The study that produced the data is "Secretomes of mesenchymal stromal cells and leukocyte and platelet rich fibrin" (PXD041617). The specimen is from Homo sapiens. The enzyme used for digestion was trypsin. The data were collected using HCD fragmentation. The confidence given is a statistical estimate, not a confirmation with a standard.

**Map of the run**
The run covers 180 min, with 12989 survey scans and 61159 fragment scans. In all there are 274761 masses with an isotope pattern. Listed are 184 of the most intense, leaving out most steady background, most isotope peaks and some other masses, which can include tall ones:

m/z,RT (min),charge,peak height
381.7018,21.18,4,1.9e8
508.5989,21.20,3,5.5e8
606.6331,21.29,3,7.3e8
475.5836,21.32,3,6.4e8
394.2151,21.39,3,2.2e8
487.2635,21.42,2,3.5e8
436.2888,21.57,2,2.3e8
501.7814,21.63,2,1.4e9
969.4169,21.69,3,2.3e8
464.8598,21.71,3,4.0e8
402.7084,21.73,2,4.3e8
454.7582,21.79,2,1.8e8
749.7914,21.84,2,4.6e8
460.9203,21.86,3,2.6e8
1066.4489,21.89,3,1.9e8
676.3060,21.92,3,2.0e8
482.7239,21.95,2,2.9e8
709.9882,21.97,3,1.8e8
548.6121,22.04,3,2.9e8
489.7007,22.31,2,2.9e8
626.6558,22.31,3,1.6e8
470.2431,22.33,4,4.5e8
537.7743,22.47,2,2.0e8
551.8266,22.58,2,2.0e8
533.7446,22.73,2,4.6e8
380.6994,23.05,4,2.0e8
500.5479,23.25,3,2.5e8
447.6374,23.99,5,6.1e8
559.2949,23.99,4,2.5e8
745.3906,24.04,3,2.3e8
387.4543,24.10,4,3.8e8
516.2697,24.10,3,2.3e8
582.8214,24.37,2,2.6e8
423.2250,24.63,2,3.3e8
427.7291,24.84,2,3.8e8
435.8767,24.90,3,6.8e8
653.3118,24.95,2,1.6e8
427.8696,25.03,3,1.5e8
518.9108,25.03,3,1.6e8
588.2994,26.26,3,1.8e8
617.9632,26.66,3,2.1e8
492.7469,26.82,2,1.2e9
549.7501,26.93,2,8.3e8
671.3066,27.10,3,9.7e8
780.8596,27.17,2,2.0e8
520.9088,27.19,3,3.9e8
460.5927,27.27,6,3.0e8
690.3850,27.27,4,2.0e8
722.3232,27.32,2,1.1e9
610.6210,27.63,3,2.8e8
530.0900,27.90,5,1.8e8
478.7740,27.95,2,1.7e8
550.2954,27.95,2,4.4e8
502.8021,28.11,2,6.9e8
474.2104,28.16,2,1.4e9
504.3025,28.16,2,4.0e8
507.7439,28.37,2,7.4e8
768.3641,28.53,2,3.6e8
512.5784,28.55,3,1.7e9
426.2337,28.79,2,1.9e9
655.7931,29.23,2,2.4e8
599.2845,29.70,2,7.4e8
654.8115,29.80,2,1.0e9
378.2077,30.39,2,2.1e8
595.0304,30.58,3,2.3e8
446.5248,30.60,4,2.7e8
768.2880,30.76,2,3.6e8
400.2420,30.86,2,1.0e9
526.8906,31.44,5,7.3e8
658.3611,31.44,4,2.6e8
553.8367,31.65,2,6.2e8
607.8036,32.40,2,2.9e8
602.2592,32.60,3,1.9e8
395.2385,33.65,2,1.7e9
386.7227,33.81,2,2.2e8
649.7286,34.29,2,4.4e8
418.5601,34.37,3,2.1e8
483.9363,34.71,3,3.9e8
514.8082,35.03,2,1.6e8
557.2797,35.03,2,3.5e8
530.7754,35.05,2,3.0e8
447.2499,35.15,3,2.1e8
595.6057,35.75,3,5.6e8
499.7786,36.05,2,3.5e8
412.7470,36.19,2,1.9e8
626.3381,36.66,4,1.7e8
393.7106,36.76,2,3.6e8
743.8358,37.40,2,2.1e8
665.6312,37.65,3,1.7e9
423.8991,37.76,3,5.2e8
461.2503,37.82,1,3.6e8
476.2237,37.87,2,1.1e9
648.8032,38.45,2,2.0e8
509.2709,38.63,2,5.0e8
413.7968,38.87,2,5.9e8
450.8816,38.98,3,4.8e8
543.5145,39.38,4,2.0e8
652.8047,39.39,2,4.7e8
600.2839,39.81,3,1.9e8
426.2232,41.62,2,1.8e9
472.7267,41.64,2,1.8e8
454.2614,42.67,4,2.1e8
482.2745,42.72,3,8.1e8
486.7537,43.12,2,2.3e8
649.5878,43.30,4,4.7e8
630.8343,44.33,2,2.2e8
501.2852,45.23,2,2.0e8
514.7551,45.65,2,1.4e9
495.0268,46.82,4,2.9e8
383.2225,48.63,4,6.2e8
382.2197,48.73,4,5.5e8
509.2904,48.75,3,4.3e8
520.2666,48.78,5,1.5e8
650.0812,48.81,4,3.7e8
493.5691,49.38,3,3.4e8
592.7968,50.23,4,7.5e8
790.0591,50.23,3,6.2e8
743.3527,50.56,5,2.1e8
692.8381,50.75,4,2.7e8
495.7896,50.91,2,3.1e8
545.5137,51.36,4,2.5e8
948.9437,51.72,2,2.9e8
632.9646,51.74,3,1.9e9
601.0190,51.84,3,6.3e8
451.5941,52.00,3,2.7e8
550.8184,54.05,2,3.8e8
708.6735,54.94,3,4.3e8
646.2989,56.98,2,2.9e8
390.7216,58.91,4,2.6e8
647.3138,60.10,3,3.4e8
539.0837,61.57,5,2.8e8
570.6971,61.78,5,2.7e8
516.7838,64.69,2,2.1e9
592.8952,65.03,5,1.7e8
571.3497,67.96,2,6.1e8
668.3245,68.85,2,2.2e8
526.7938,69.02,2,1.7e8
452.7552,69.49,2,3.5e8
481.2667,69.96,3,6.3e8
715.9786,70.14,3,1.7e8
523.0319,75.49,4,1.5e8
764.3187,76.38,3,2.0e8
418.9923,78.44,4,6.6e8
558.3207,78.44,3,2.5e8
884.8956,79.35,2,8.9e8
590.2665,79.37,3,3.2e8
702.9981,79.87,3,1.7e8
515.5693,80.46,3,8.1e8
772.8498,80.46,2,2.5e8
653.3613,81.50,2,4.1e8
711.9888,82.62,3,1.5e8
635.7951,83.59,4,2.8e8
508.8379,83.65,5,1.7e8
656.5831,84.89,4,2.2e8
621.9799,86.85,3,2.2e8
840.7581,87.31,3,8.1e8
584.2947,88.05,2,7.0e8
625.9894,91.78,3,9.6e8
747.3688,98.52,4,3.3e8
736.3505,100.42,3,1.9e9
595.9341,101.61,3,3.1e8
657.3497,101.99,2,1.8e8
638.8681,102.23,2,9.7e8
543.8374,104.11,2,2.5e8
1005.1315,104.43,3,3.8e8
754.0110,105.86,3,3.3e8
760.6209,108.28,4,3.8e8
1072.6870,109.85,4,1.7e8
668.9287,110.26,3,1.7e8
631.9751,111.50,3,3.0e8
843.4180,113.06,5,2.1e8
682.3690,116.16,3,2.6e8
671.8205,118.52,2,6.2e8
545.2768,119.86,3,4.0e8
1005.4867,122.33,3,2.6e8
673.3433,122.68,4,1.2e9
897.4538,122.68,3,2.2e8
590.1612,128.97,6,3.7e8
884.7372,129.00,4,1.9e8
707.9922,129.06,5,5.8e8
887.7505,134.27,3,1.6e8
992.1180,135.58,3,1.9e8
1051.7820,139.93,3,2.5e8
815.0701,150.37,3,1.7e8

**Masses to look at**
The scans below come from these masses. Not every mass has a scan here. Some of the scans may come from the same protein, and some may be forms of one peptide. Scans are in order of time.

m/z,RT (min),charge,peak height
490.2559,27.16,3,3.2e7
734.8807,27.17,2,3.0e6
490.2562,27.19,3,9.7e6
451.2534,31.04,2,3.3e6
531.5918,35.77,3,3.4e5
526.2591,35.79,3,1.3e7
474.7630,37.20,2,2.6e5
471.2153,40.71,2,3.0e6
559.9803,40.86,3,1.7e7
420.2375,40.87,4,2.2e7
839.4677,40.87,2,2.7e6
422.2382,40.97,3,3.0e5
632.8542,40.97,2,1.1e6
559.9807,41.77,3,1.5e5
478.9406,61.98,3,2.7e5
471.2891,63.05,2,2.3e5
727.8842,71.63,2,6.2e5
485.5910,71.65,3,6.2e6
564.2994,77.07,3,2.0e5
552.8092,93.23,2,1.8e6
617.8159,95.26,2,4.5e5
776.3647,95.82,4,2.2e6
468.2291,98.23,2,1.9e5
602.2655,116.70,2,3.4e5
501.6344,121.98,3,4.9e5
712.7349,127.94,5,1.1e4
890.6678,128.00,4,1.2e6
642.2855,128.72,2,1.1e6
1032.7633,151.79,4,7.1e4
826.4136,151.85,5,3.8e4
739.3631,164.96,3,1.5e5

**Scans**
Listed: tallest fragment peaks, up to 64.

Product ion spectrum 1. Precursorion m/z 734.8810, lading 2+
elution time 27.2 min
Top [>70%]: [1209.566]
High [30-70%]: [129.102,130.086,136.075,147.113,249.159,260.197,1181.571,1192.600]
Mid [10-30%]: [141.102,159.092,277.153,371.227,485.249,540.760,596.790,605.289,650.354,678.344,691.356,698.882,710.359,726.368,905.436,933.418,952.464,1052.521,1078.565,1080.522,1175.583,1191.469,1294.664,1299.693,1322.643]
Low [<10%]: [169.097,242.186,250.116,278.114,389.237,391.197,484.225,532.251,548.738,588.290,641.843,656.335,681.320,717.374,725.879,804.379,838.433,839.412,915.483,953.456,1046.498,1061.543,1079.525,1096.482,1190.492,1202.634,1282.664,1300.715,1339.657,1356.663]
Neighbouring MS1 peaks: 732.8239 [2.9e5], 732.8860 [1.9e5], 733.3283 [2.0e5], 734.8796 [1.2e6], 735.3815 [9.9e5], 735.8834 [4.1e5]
Candidates, best first:
* LYNYRQNQELK - 99%
Protein: Complement C3 (C3, P01024)
Explained peaks:
* 129.102 = y1-H2O+
* 130.086 = y1-NH3+
* 136.075 = imm Y
* 147.113 = y1+
* 242.186 = y2-H2O+
* 249.159 = a2+
* 250.116 = YN-CO internal
* 260.197 = y2+
* 277.153 = b2+
* 278.114 = YN internal
* 371.227 = y3-H2O+
* 389.237 = y3+
* 391.197 = b3+
* 532.251 = b8-NH3++
* 540.760 = b8++
* 588.290 = y9-NH3++
* 605.289 = b9++
* 678.344 = y10++
* 710.359 = b5+
* 725.879 = precursor-H2O++
* 726.368 = precursor-NH3++
* 838.433 = b6+
* 915.483 = y7+
* 952.464 = b7+
* 1052.521 = a8+
* 1061.543 = y8-NH3+
* 1078.565 = y8+
* 1080.522 = b8+
* 1175.583 = y9-NH3+
* 1181.571 = a9+
* 1192.600 = y9+
* 1209.566 = b9+
* 1322.643 = b10+

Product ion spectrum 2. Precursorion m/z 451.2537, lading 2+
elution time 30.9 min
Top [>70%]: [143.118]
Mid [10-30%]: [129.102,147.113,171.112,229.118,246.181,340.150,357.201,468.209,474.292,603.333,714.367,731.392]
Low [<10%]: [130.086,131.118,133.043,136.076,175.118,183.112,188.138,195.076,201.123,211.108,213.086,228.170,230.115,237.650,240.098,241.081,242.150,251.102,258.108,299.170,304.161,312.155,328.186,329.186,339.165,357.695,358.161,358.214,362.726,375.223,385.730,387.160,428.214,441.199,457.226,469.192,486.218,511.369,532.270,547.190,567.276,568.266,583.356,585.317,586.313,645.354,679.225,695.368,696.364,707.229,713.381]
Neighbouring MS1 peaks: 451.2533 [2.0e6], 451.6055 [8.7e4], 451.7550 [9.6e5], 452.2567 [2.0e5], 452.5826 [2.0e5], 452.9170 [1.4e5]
Candidates, best first:
* GLQEVEVK - 99%
Protein: Complement C3 (C3, P01024)
Explained peaks:
* 129.102 = y1-H2O+
* 130.086 = y1-NH3+
* 143.118 = a2+
* 147.113 = y1+
* 171.112 = b2+
* 201.123 = EV-CO internal
* 211.108 = EV-H2O internal
* 228.170 = y2-H2O+
* 229.118 = EV internal
* 230.115 = QE-CO internal
* 237.650 = y4++
* 240.098 = QE-H2O internal
* 242.150 = LQ internal
* 246.181 = y2+
* 258.108 = QE internal
* 299.170 = b3+
* 328.186 = VEV internal
* 340.150 = EVE-H2O internal
* 358.161 = EVE internal
* 375.223 = y3+
* 428.214 = b4+
* 457.226 = EVEV internal
* 474.292 = y4+
* 486.218 = QEVE internal
* 586.313 = y5-NH3+
* 603.333 = y5+
* 713.381 = y6-H2O+
* 714.367 = y6-NH3+
* 731.392 = y6+

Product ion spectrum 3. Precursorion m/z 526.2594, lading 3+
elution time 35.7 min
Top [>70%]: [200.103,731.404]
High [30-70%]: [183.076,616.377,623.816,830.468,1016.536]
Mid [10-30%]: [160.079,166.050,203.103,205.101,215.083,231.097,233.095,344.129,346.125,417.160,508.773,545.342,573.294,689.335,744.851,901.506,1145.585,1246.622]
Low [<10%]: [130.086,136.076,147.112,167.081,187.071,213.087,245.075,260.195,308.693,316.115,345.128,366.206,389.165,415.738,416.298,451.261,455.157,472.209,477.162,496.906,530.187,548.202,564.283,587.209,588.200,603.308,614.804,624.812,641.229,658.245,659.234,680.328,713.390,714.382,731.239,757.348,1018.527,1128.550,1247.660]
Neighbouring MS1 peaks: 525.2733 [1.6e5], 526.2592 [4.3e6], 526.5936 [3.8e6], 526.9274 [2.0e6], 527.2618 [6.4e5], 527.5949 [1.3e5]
Candidates, best first:
* AQMTEDAVDAERLK - 99%
Protein: Complement C3 (C3, P01024)
Explained peaks:
* 130.086 = y1-NH3+
* 147.112 = y1+
* 183.076 = b2-NH3+
* 187.071 = DA internal
* 200.103 = b2+
* 203.103 = TE-CO internal
* 205.101 = MT-CO internal
* 213.087 = TE-H2O internal
* 215.083 = MT-H2O internal
* 231.097 = TE internal
* 233.095 = MT internal
* 245.075 = ED internal
* 260.195 = y2+
* 308.693 = y5++
* 316.115 = EDA internal
* 346.125 = TED internal
* 366.206 = y6++
* 415.738 = y7++
* 416.298 = y3+
* 417.160 = TEDA internal
* 451.261 = y8++
* 477.162 = MTED internal
* 508.773 = y9++
* 545.342 = y4+
* 564.283 = y10-H2O++
* 573.294 = y10++
* 614.804 = y11-H2O++
* 616.377 = y5+
* 623.816 = y11++
* 658.245 = b6-H2O+
* 659.234 = b6-NH3+
* 680.328 = y12-H2O++
* 689.335 = y12++
* 713.390 = y6-H2O+
* 714.382 = y6-NH3+
* 731.404 = y6+
* 744.851 = y13-NH3++
* 830.468 = y7+
* 901.506 = y8+
* 1016.536 = y9+
* 1128.550 = y10-NH3+
* 1145.585 = y10+
* 1246.622 = y11+

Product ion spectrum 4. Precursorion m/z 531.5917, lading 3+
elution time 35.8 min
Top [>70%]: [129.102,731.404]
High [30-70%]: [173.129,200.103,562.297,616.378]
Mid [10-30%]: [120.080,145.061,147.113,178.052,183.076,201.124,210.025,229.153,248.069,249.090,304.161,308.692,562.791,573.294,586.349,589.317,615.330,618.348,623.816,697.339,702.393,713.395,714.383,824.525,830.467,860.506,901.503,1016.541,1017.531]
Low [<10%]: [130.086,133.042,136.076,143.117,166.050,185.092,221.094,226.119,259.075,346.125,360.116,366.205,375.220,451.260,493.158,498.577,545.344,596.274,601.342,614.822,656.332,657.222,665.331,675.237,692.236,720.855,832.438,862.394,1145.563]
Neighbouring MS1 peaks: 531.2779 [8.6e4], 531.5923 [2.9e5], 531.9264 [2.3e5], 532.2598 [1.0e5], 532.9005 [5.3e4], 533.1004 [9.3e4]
Against scan 3, the neutral mass is about 16.00 Da heavier. Shared peaks include that scan's y6++, y7+, y8+, y8++, y9+, y10+, y10++ and y11++. Shifted by that mass, divided by the ion's charge: scan 3's y12++ to 697.339.
Candidates, best first:
* AQM(+15.99)TEDAVDAERLK - 99%
Protein: Complement C3 (C3, P01024)
Explained peaks:
* 129.102 = y1-H2O+
* 130.086 = y1-NH3+
* 147.113 = y1+
* 183.076 = b2-NH3+
* 200.103 = b2+
* 221.094 = M(+15.99)T-CO internal
* 249.090 = M(+15.99)T internal
* 308.692 = y5++
* 346.125 = TED internal
* 366.205 = y6++
* 451.260 = y8++
* 493.158 = M(+15.99)TED internal
* 545.344 = y4+
* 573.294 = y10++
* 614.822 = y11-H2O++
* 616.378 = y5+
* 623.816 = y11++
* 665.331 = y12-CH4SO++
* 675.237 = b6-NH3+
* 697.339 = y12++
* 713.395 = y6-H2O+
* 714.383 = y6-NH3+
* 731.404 = y6+
* 830.467 = y7+
* 901.503 = y8+
* 1016.541 = y9+
* 1145.563 = y10+

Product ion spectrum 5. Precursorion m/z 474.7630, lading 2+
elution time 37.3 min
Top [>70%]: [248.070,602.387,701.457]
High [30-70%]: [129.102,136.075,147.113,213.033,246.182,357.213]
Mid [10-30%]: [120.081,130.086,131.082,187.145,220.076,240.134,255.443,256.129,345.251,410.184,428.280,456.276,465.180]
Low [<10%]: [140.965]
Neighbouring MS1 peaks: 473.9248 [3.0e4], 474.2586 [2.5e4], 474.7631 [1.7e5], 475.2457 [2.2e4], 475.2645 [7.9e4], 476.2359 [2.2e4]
Candidates, best first:
* SC(+57.02)VGSLVVK - 99%
Protein: Complement C3 (C3, P01024)
Explained peaks:
* 129.102 = y1-H2O+
* 130.086 = y1-NH3+
* 147.113 = y1+
* 220.076 = a2+
* 246.182 = y2+
* 248.070 = b2+
* 345.251 = y3+
* 357.213 = VGSL internal
* 602.387 = y6+
* 701.457 = y7+

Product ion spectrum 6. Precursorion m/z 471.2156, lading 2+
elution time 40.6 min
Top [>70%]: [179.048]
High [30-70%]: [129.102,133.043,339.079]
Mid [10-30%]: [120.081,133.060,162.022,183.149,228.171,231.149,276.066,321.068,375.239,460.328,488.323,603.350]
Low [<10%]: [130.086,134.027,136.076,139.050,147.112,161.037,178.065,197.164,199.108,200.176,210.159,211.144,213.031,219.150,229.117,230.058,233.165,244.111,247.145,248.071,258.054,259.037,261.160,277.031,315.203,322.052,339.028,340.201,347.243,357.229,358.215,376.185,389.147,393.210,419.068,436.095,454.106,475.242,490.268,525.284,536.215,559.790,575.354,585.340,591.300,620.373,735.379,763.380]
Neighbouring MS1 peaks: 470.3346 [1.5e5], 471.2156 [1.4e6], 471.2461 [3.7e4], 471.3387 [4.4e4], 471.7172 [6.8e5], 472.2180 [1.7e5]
Candidates, best first:
* KVFLDC(+57.02)C(+57.02) - 99%
Protein: Complement C3 (C3, P01024)
Explained peaks:
* 120.081 = imm F
* 133.043 = imm C(cam)
* 161.037 = y1-H2O+
* 179.048 = y1+
* 200.176 = a2+
* 210.159 = b2-H2O+
* 211.144 = b2-NH3+
* 228.171 = b2+
* 321.068 = y2-H2O+
* 339.079 = y2+
* 347.243 = a3+
* 357.229 = b3-H2O+
* 358.215 = b3-NH3+
* 375.239 = b3+
* 376.185 = FLD internal
* 389.147 = LDC(+57.02) internal
* 436.095 = y3-H2O+
* 454.106 = y3+
* 460.328 = a4+
* 488.323 = b4+
* 536.215 = FLDC(+57.02) internal
* 575.354 = a5+
* 585.340 = b5-H2O+
* 603.350 = b5+
* 763.380 = b6+

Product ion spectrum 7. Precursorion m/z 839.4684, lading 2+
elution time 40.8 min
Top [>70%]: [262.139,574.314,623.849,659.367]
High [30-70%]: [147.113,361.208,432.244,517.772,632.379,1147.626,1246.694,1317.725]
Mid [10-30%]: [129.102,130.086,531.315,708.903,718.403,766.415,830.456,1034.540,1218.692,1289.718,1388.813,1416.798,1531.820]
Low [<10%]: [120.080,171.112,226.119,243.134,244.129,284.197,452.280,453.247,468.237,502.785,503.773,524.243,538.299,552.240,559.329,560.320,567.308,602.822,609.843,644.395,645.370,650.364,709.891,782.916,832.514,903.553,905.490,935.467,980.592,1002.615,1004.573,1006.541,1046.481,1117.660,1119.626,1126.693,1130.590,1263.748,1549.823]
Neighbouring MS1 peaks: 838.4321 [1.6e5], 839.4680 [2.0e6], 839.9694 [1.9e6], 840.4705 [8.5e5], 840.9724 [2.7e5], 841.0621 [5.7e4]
Candidates, best first:
* IEGDHGARVVLVAVDK - 99%
Protein: Complement C3 (C3, P01024)
Explained peaks:
* 129.102 = y1-H2O+
* 130.086 = y1-NH3+
* 147.113 = y1+
* 171.112 = VA internal
* 243.134 = b2+
* 244.129 = y2-H2O+
* 262.139 = y2+
* 284.197 = LVA internal
* 361.208 = y3+
* 432.244 = y4+
* 468.237 = b9++
* 517.772 = b10++
* 524.243 = a5+
* 531.315 = y5+
* 552.240 = b5+
* 574.314 = b11++
* 623.849 = b12++
* 632.379 = y12++
* 644.395 = y6+
* 650.364 = b13-H2O++
* 659.367 = b13++
* 708.903 = b14++
* 709.891 = y14-NH3++
* 718.403 = y14++
* 766.415 = b15++
* 830.456 = precursor-H2O++
* 935.467 = b9+
* 1006.541 = a10+
* 1034.540 = b10+
* 1119.626 = a11+
* 1126.693 = y11+
* 1130.590 = b11-NH3+
* 1147.626 = b11+
* 1218.692 = a12+
* 1246.694 = b12+
* 1263.748 = y12+
* 1317.725 = b13+
* 1416.798 = b14+
* 1531.820 = b15+

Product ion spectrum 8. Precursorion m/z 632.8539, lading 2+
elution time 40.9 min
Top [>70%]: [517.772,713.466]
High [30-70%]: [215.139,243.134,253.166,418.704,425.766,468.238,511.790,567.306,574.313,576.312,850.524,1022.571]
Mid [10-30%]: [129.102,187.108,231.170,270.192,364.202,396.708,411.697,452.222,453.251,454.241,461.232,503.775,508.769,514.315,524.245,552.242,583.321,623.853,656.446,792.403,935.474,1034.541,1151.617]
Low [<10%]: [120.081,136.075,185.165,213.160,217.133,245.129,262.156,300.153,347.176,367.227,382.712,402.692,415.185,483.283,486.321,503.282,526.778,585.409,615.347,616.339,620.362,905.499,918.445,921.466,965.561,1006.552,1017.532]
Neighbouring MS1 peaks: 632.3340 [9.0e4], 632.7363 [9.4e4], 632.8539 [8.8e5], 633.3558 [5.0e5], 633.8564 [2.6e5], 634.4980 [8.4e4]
Against scan 7, this peptide measures about 413.23 Da lighter. Recurring here: scan 7's b2+, b5+, b9+, b9++, b10+, b10++ and b11++. Moved by the same mass, divided by the ion's charge: that scan's y6+ to 231.170 (y2+ here), y11+ to 713.466 (y7+ here), y12+ to 850.524 (y8+ here), y12++ to 425.766 (y8++ here), y14++ to 511.790 (y10++ here).
Candidates, best first:
* IEGDHGARVVLV - 99%
Protein: Complement C3 (C3, P01024)
Explained peaks:
* 213.160 = y2-H2O+
* 215.139 = a2+
* 231.170 = y2+
* 243.134 = b2+
* 300.153 = b3+
* 415.185 = b4+
* 418.704 = b8++
* 425.766 = y8++
* 468.238 = b9++
* 483.283 = y9++
* 503.282 = y10-NH3++
* 508.769 = b10-H2O++
* 511.790 = y10++
* 517.772 = b10++
* 524.245 = a5+
* 552.242 = b5+
* 567.306 = y11-H2O++
* 574.313 = b11++
* 576.312 = y11++
* 585.409 = y5+
* 623.853 = precursor-H2O++
* 656.446 = y6+
* 713.466 = y7+
* 850.524 = y8+
* 918.445 = b9-NH3+
* 935.474 = b9+
* 965.561 = y9+
* 1022.571 = y10+
* 1034.541 = b10+
* 1151.617 = y11+

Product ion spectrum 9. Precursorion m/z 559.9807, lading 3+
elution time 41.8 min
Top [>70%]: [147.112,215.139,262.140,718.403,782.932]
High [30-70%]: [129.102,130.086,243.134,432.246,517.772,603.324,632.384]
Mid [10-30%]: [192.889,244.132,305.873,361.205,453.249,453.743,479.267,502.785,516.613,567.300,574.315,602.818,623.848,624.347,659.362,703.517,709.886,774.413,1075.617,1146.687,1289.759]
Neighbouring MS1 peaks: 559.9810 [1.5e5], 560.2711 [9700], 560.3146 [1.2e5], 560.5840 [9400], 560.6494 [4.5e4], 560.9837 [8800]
Same neutral mass as scan 7, at another charge. Recurring here: that scan's b12++, b13++, y1+, y2+, y3+, y4+, y12++ and y14++.
Candidates, best first:
* IEGDHGARVVLVAVDK - 99%
Protein: Complement C3 (C3, P01024)
Explained peaks:
* 129.102 = y1-H2O+
* 130.086 = y1-NH3+
* 147.112 = y1+
* 215.139 = a2+
* 243.134 = b2+
* 244.132 = y2-H2O+
* 262.140 = y2+
* 361.205 = y3+
* 432.246 = y4+
* 517.772 = b10++
* 574.315 = b11++
* 623.848 = b12++
* 624.347 = b12++ iso1
* 632.384 = y12++
* 659.362 = b13++
* 709.886 = y14-NH3++
* 718.403 = y14++
* 774.413 = y15-NH3++
* 782.932 = y15++

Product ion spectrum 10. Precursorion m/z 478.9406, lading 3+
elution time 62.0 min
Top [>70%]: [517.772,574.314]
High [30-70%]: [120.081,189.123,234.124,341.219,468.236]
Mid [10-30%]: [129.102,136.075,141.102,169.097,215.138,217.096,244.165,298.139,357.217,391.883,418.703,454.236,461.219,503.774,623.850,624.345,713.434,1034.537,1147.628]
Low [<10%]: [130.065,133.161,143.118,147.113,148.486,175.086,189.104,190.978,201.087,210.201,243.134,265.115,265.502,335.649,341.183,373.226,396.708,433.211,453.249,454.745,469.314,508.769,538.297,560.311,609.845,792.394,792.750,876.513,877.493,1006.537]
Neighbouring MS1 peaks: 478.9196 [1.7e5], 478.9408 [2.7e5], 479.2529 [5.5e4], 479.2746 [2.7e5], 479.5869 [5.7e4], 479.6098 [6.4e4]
Against scan 8, this peptide measures about 170.11 Da heavier. Recurring here: that scan's b2+, b8++, b9++, b10+, b10++ and b11++.
Candidates, best first:
* IEGDHGARVVLVAV - 85%
* anything else - 15%
Protein: Complement C3 (C3, P01024)
Explained peaks:
* 189.123 = y2+
* 215.138 = a2+
* 243.134 = b2+
* 418.703 = b8++
* 468.236 = b9++
* 508.769 = b10-H2O++
* 517.772 = b10++
* 574.314 = b11++
* 623.850 = b12++
* 1006.537 = a10+
* 1034.537 = b10+
* 1147.628 = b11+

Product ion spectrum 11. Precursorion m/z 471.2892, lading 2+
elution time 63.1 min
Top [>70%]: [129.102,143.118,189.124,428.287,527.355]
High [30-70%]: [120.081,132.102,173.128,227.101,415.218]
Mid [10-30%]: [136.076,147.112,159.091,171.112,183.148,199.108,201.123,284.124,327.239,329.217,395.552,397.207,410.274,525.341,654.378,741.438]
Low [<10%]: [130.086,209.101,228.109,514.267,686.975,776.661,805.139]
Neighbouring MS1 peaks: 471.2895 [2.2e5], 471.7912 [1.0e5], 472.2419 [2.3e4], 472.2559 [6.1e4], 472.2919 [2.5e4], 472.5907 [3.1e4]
Candidates, best first:
* SLKVVPEGI - 99%
Protein: Complement C3 (C3, P01024)
Explained peaks:
* 132.102 = y1+
* 171.112 = y2-H2O+
* 173.128 = a2+
* 189.124 = y2+
* 199.108 = PE-CO internal
* 201.123 = b2+
* 227.101 = PE internal
* 284.124 = PEG internal
* 327.239 = KVV internal
* 329.217 = b3+
* 397.207 = y4-H2O+
* 410.274 = b4-H2O+
* 415.218 = y4+
* 428.287 = b4+
* 527.355 = b5+

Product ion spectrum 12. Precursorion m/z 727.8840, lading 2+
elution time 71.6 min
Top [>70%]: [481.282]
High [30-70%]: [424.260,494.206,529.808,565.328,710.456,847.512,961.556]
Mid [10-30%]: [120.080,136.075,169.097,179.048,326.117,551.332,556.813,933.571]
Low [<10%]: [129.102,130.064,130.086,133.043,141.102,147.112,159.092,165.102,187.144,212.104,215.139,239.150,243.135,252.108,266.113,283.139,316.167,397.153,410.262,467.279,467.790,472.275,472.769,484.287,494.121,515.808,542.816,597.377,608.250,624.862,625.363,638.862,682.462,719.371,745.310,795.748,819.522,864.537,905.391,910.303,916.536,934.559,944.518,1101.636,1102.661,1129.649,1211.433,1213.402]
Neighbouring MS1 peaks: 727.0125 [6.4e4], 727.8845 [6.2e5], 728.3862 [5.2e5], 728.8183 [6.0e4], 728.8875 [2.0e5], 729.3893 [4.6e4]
Candidates, best first:
* VRVELLHNPAFC(+57.02) - 99%
Protein: Complement C3 (C3, P01024)
Explained peaks:
* 120.080 = imm F
* 133.043 = imm C(cam)
* 141.102 = PA-CO internal
* 169.097 = PA internal
* 179.048 = y1+
* 212.104 = NP internal
* 215.139 = EL-CO internal
* 239.150 = b2-NH3+
* 243.135 = EL internal
* 252.108 = HN internal
* 283.139 = NPA internal
* 316.167 = PAF internal
* 326.117 = y2+
* 397.153 = y3+
* 424.260 = b7++
* 472.275 = b8-H2O++
* 472.769 = b8-NH3++
* 481.282 = b8++
* 484.287 = b4+
* 494.206 = y4+
* 529.808 = b9++
* 556.813 = b10-NH3++
* 565.328 = b10++
* 597.377 = b5+
* 608.250 = y5+
* 638.862 = b11++
* 682.462 = a6+
* 710.456 = b6+
* 719.371 = precursor-NH3++
* 745.310 = y6+
* 819.522 = a7+
* 847.512 = b7+
* 961.556 = b8+
* 1129.649 = b10+

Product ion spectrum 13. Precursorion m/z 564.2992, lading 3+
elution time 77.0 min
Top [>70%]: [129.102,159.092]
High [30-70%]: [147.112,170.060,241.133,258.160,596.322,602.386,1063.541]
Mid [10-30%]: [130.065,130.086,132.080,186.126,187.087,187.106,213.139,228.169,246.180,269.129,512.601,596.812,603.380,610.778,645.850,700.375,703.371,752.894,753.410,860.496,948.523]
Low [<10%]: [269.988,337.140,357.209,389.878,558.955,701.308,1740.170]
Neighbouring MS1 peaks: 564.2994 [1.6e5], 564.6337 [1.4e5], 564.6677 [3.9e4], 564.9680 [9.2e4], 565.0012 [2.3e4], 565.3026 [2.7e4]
Relative to scan 5, the neutral mass is about 742.36 Da heavier. The peaks in common include that scan's y1+, y2+ and y6+.
Candidates, best first:
* WVDVKDSC(+57.02)VGSLVVK - 99%
Protein: Complement C3 (C3, P01024)
Explained peaks:
* 129.102 = y1-H2O+
* 130.086 = y1-NH3+
* 147.112 = y1+
* 159.092 = imm W
* 228.169 = y2-H2O+
* 246.180 = y2+
* 258.160 = a2+
* 357.209 = VGSL internal
* 596.322 = y11++
* 602.386 = y6+
* 645.850 = y12++
* 703.371 = y13++
* 948.523 = y9+
* 1063.541 = y10+

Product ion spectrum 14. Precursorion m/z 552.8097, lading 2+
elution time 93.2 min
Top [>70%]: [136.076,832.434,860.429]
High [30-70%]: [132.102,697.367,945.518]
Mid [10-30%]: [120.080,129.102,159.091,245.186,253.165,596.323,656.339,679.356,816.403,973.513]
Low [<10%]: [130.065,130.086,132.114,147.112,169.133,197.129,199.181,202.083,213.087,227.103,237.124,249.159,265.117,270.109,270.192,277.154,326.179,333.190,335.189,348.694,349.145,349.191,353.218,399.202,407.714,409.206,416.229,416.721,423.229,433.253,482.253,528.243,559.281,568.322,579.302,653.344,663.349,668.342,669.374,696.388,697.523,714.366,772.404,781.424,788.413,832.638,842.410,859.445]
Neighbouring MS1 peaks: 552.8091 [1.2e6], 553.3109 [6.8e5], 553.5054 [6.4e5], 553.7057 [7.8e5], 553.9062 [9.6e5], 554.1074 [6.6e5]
Candidates, best first:
* IRYYTYLI - 99%
Protein: Complement C3 (C3, P01024)
Explained peaks:
* 132.102 = y1+
* 136.076 = imm Y
* 237.124 = YT-CO internal
* 245.186 = y2+
* 249.159 = YL-CO internal
* 253.165 = b2-NH3+
* 265.117 = YT internal
* 270.192 = b2+
* 277.154 = YL internal
* 416.229 = b3-NH3+
* 433.253 = b3+
* 568.322 = a4+
* 596.323 = b4+
* 669.374 = a5+
* 679.356 = b5-H2O+
* 697.367 = b5+
* 832.434 = a6+
* 860.429 = b6+
* 945.518 = a7+
* 973.513 = b7+

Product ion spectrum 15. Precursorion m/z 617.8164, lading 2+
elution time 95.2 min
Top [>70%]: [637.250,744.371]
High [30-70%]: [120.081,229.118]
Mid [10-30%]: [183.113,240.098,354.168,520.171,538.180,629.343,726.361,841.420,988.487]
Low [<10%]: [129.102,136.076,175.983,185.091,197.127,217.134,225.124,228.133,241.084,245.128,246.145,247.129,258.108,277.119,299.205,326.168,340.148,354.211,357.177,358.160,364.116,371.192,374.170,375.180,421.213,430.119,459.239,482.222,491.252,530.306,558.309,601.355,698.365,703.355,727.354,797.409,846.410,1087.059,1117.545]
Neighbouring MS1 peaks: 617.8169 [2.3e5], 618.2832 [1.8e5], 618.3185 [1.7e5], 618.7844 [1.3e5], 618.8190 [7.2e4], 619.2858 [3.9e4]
Candidates, best first:
* KGIC(+57.02)VADPFEV - 90%
Protein: Complement C3 (C3, P01024)
Explained peaks:
* 120.081 = imm F
* 217.134 = PF-CO internal
* 229.118 = y2-H2O+
* 245.128 = PF internal
* 247.129 = y2+
* 277.119 = FE internal
* 299.205 = b3+
* 374.170 = PFE internal
* 421.213 = b8++
* 459.239 = b4+
* 491.252 = y4+
* 558.309 = b5+
* 629.343 = b6+
* 726.361 = b7-H2O+
* 727.354 = b7-NH3+
* 744.371 = b7+
* 841.420 = b8+
* 988.487 = b9+
* 1117.545 = b10+

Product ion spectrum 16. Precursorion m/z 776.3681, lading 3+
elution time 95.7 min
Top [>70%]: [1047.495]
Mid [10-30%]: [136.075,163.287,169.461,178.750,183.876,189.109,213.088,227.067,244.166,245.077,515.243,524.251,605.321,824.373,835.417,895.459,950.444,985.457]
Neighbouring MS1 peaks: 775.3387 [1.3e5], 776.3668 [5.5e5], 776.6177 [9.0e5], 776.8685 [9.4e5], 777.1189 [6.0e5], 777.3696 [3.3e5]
Candidates, best first:
* EDIPPADLSDQVPDTESETRI - 90%
Protein: Complement C3 (C3, P01024)
Explained peaks:
* 213.088 = PD internal
* 227.067 = b2-H2O+
* 245.077 = b2+
* 515.243 = y9-H2O++
* 524.251 = y9++
* 605.321 = y5+
* 835.417 = y7+
* 950.444 = y8+
* 1047.495 = y9+

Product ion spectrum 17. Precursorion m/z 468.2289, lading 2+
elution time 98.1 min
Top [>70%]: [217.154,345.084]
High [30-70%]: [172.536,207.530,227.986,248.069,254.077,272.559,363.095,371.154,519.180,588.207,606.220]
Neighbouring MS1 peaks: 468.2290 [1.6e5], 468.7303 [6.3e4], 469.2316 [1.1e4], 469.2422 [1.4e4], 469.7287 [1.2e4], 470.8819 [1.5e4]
Candidates, best first:
* DSC(+57.02)VGSLVV - 99%
Protein: Complement C3 (C3, P01024)
Explained peaks:
* 217.154 = y2+
* 248.069 = SC(+57.02) internal
* 345.084 = b3-H2O+
* 363.095 = b3+
* 519.180 = b5+
* 588.207 = b6-H2O+
* 606.220 = b6+

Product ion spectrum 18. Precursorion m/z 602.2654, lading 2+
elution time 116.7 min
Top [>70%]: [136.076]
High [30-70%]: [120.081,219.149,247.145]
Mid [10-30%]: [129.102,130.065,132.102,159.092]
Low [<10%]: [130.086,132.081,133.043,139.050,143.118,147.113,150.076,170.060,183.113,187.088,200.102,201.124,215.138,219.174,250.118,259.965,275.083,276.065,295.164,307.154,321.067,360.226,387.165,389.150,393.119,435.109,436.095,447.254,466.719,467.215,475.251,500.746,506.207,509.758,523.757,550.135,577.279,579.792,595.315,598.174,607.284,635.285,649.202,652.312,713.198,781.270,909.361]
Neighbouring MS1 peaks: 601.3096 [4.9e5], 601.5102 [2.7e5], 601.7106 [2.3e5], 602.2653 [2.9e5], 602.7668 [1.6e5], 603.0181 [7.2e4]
Candidates, best first:
* VFLDC(+57.02)C(+57.02)NYI - 99%
Protein: Complement C3 (C3, P01024)
Explained peaks:
* 120.081 = imm F
* 132.102 = y1+
* 133.043 = imm C(cam)
* 136.076 = imm Y
* 219.149 = a2+
* 247.145 = b2+
* 275.083 = C(+57.02)N internal
* 276.065 = DC(+57.02) internal
* 295.164 = y2+
* 321.067 = C(+57.02)C(+57.02) internal
* 360.226 = b3+
* 389.150 = LDC(+57.02) internal
* 435.109 = C(+57.02)C(+57.02)N internal
* 436.095 = DC(+57.02)C(+57.02) internal
* 475.251 = b4+
* 550.135 = DC(+57.02)C(+57.02)N internal
* 598.174 = C(+57.02)C(+57.02)NY internal
* 635.285 = b5+
* 909.361 = b7+

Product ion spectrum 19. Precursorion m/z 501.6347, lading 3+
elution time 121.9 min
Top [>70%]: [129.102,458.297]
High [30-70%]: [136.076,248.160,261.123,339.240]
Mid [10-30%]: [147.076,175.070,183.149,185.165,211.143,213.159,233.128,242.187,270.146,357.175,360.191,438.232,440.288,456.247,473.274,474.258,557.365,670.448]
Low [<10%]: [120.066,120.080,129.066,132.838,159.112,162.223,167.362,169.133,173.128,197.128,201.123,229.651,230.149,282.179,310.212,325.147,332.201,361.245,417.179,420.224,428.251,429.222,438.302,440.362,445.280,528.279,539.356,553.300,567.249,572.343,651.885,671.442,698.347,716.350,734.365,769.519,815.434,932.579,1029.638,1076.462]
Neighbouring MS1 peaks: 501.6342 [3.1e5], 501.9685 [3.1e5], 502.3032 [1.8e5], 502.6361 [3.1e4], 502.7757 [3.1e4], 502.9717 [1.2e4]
Candidates, best first:
* SSLSVPYVIVPLKT - 99%
Protein: Complement C3 (C3, P01024)
Explained peaks:
* 120.066 = y1+
* 136.076 = imm Y
* 147.076 = a2+
* 169.133 = VP-CO internal
* 173.128 = SL-CO internal
* 175.070 = b2+
* 183.149 = PL-CO internal
* 185.165 = VI-CO internal
* 197.128 = VP internal
* 201.123 = SL internal
* 211.143 = PL internal
* 213.159 = VI internal
* 229.651 = y4++
* 230.149 = y2-H2O+
* 233.128 = PY-CO internal
* 242.187 = LK internal
* 248.160 = y2+
* 261.123 = PY internal
* 270.146 = b3-H2O+
* 310.212 = IVP internal
* 339.240 = PLK internal
* 357.175 = b4-H2O+
* 360.191 = VPY internal
* 361.245 = y3+
* 440.288 = y4-H2O+
* 456.247 = b5-H2O+
* 458.297 = y4+
* 473.274 = PYVI internal
* 474.258 = b5+
* 539.356 = y5-H2O+
* 553.300 = b6-H2O+
* 557.365 = y5+
* 572.343 = PYVIV internal
* 670.448 = y6+
* 716.350 = b7-H2O+
* 734.365 = b7+
* 769.519 = y7+
* 815.434 = b8-H2O+
* 932.579 = y8+
* 1029.638 = y9+

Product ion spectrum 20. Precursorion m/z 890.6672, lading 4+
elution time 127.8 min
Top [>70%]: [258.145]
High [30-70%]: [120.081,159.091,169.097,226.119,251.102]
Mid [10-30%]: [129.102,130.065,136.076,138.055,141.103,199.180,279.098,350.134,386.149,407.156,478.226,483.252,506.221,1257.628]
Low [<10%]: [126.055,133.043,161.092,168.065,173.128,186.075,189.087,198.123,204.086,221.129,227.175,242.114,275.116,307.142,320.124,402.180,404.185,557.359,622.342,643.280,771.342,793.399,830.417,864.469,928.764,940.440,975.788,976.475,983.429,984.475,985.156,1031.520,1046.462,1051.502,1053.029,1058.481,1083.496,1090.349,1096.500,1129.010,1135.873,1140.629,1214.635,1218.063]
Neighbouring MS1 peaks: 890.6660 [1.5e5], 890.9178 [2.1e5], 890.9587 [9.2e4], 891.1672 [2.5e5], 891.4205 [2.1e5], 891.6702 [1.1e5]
Candidates, best first:
* DYAGVFSDAGLTFTSSSGQQTAQRAELQC(+57.02)PQPAA - 90%
Protein: Complement C3 (C3, P01024)
Explained peaks:
* 120.081 = imm F
* 133.043 = imm C(cam)
* 136.076 = imm Y
* 161.092 = y2+
* 251.102 = a2+
* 258.145 = y3+
* 279.098 = b2+
* 350.134 = b3+
* 386.149 = QC(+57.02)P internal
* 402.180 = LQC(+57.02) internal
* 407.156 = b4+
* 478.226 = a5+
* 483.252 = y5+
* 506.221 = b5+
* 643.280 = y6+
* 771.342 = y7+
* 983.429 = b10+
* 1096.500 = b11+

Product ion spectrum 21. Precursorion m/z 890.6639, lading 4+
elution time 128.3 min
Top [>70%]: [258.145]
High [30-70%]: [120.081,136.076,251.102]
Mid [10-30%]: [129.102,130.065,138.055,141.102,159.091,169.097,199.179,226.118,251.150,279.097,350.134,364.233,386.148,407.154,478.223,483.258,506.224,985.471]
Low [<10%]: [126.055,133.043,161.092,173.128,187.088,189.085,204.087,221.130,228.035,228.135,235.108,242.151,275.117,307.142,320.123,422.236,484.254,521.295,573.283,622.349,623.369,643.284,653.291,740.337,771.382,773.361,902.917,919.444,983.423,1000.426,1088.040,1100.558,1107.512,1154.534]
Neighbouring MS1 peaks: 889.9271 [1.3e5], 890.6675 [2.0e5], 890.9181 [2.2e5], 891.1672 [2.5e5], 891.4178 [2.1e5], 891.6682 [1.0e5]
Same precursor as scan 20. The peaks in common include scan 20's b3+, b4+, b5+, b10+, y2+, y3+, y5+ and y6+.
Candidates, best first:
* DYAGVFSDAGLTFTSSSGQQTAQRAELQC(+57.02)PQPAA - 90%
Protein: Complement C3 (C3, P01024)
Explained peaks:
* 120.081 = imm F
* 133.043 = imm C(cam)
* 136.076 = imm Y
* 141.102 = PA-CO internal
* 161.092 = y2+
* 169.097 = PA internal
* 189.085 = TS internal
* 226.118 = PQ internal
* 228.135 = AGV internal
* 235.108 = YA internal
* 242.151 = LQ internal
* 251.102 = a2+
* 258.145 = y3+
* 279.097 = b2+
* 350.134 = b3+
* 386.148 = QC(+57.02)P internal
* 407.154 = b4+
* 483.258 = y5+
* 506.224 = b5+
* 643.284 = y6+
* 653.291 = b6+
* 740.337 = b7+
* 983.423 = b10+

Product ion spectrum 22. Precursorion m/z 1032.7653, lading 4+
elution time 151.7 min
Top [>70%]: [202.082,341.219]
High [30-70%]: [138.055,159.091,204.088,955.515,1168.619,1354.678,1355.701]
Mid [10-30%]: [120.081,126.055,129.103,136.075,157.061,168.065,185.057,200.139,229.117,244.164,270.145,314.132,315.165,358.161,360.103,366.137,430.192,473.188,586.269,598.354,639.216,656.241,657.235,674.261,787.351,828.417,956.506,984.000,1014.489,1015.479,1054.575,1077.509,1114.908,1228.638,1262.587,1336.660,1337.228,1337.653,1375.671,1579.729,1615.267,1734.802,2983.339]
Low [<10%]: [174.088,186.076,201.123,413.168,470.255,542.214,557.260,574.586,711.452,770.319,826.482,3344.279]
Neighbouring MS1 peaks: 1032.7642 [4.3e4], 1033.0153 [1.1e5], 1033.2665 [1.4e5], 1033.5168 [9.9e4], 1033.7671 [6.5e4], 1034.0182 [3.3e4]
Candidates, best first:
* SNLDEDIIAEENIVSRSEFPESWLWNVEDLKEPPK - 90%
Protein: Complement C3 (C3, P01024)
Explained peaks:
* 120.081 = imm F
* 129.103 = y1-H2O+
* 159.091 = imm W
* 174.088 = a2+
* 185.057 = b2-NH3+
* 201.123 = LD-CO internal
* 202.082 = b2+
* 229.117 = LD internal
* 244.164 = y2+
* 314.132 = PES internal
* 315.165 = b3+
* 341.219 = y3+
* 358.161 = LDE internal
* 360.103 = DED internal
* 413.168 = b4-NH3+
* 430.192 = b4+
* 470.255 = y4+
* 473.188 = LDED internal
* 542.214 = b5-NH3+
* 598.354 = y5+
* 656.241 = b6-H2O+
* 657.235 = b6-NH3+
* 674.261 = b6+
* 711.452 = y6+
* 770.319 = b7-NH3+
* 787.351 = b7+
* 826.482 = y7+
* 955.515 = y8+
* 984.000 = y16++
* 1054.575 = y9+
* 1168.619 = y10+
* 1336.660 = y22++
* 1337.653 = y11-NH3+
* 1354.678 = y11+

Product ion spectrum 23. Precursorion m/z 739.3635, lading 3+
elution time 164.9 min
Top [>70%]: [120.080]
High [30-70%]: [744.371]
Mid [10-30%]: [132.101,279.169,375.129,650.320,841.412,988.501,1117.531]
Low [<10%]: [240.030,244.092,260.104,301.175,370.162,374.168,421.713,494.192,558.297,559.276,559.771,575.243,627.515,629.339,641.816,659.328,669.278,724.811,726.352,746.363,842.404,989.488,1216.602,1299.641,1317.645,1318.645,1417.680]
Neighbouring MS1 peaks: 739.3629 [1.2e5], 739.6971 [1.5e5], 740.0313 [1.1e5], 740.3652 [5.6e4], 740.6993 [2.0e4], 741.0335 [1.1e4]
Against scan 15, the neutral mass is about 981.45 Da heavier. Recurring here: that scan's b5+, b6+, b7+, b8+, b9+ and b10+.
Candidates, best first:
* KGIC(+57.02)VADPFEVTVMQDFFI - 99%
Protein: Complement C3 (C3, P01024)
Explained peaks:
* 120.080 = imm F
* 132.101 = y1+
* 244.092 = QD internal
* 260.104 = C(+57.02)V internal
* 279.169 = y2+
* 374.168 = PFE internal
* 558.297 = b5+
* 559.276 = b10++
* 629.339 = b6+
* 650.320 = b12-H2O++
* 659.328 = b12++
* 726.352 = b7-H2O+
* 744.371 = b7+
* 841.412 = b8+
* 988.501 = b9+
* 1117.531 = b10+
* 1216.602 = b11+
* 1299.641 = b12-H2O+
* 1317.645 = b12+
* 1318.645 = b12+ iso1

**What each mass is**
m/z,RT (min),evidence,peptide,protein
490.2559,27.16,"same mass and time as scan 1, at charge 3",LYNYRQNQELK,C3
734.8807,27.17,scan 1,LYNYRQNQELK,C3
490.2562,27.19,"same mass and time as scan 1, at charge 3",LYNYRQNQELK,C3
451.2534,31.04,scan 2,GLQEVEVK,C3
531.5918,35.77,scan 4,AQM(+15.99)TEDAVDAERLK,C3
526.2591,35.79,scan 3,AQMTEDAVDAERLK,C3
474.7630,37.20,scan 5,SC(+57.02)VGSLVVK,C3
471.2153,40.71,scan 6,KVFLDC(+57.02)C(+57.02),C3
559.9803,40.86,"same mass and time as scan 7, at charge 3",IEGDHGARVVLVAVDK,C3
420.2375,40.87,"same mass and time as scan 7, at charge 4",IEGDHGARVVLVAVDK,C3
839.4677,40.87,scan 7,IEGDHGARVVLVAVDK,C3
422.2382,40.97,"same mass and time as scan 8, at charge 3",IEGDHGARVVLV,C3
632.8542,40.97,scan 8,IEGDHGARVVLV,C3
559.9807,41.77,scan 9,IEGDHGARVVLVAVDK,C3
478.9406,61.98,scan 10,IEGDHGARVVLVAV,C3
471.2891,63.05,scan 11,SLKVVPEGI,C3
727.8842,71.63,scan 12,VRVELLHNPAFC(+57.02),C3
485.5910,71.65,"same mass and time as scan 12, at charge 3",VRVELLHNPAFC(+57.02),C3
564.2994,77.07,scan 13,WVDVKDSC(+57.02)VGSLVVK,C3
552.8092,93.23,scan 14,IRYYTYLI,C3
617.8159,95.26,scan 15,KGIC(+57.02)VADPFEV,C3
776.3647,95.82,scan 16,EDIPPADLSDQVPDTESETRI,C3
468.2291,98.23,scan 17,DSC(+57.02)VGSLVV,C3
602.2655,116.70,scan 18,VFLDC(+57.02)C(+57.02)NYI,C3
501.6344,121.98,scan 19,SSLSVPYVIVPLKT,C3
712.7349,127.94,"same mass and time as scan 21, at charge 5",DYAGVFSDAGLTFTSSSGQQTAQRAELQC(+57.02)PQPAA,C3
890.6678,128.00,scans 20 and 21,DYAGVFSDAGLTFTSSSGQQTAQRAELQC(+57.02)PQPAA,C3
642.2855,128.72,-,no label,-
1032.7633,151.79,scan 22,SNLDEDIIAEENIVSRSEFPESWLWNVEDLKEPPK,C3
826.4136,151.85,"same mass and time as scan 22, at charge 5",SNLDEDIIAEENIVSRSEFPESWLWNVEDLKEPPK,C3
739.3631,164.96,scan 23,KGIC(+57.02)VADPFEVTVMQDFFI,C3

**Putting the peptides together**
- Scans 1, 2, 3, 4, 5, 6, 7, 8, 9, 10, 11, 12, 13, 14, 15, 16, 17, 18, 19, 20, 21, 22 and 23: 20 peptides of Complement C3 (C3, P01024). These scans cover residues 487-494, 552-566, 585-600, 634-667, 722-731, 749-783, 813-831, 851-873, 892-913, 928-936, 960-980 and 988-1001 of its 1663 residues.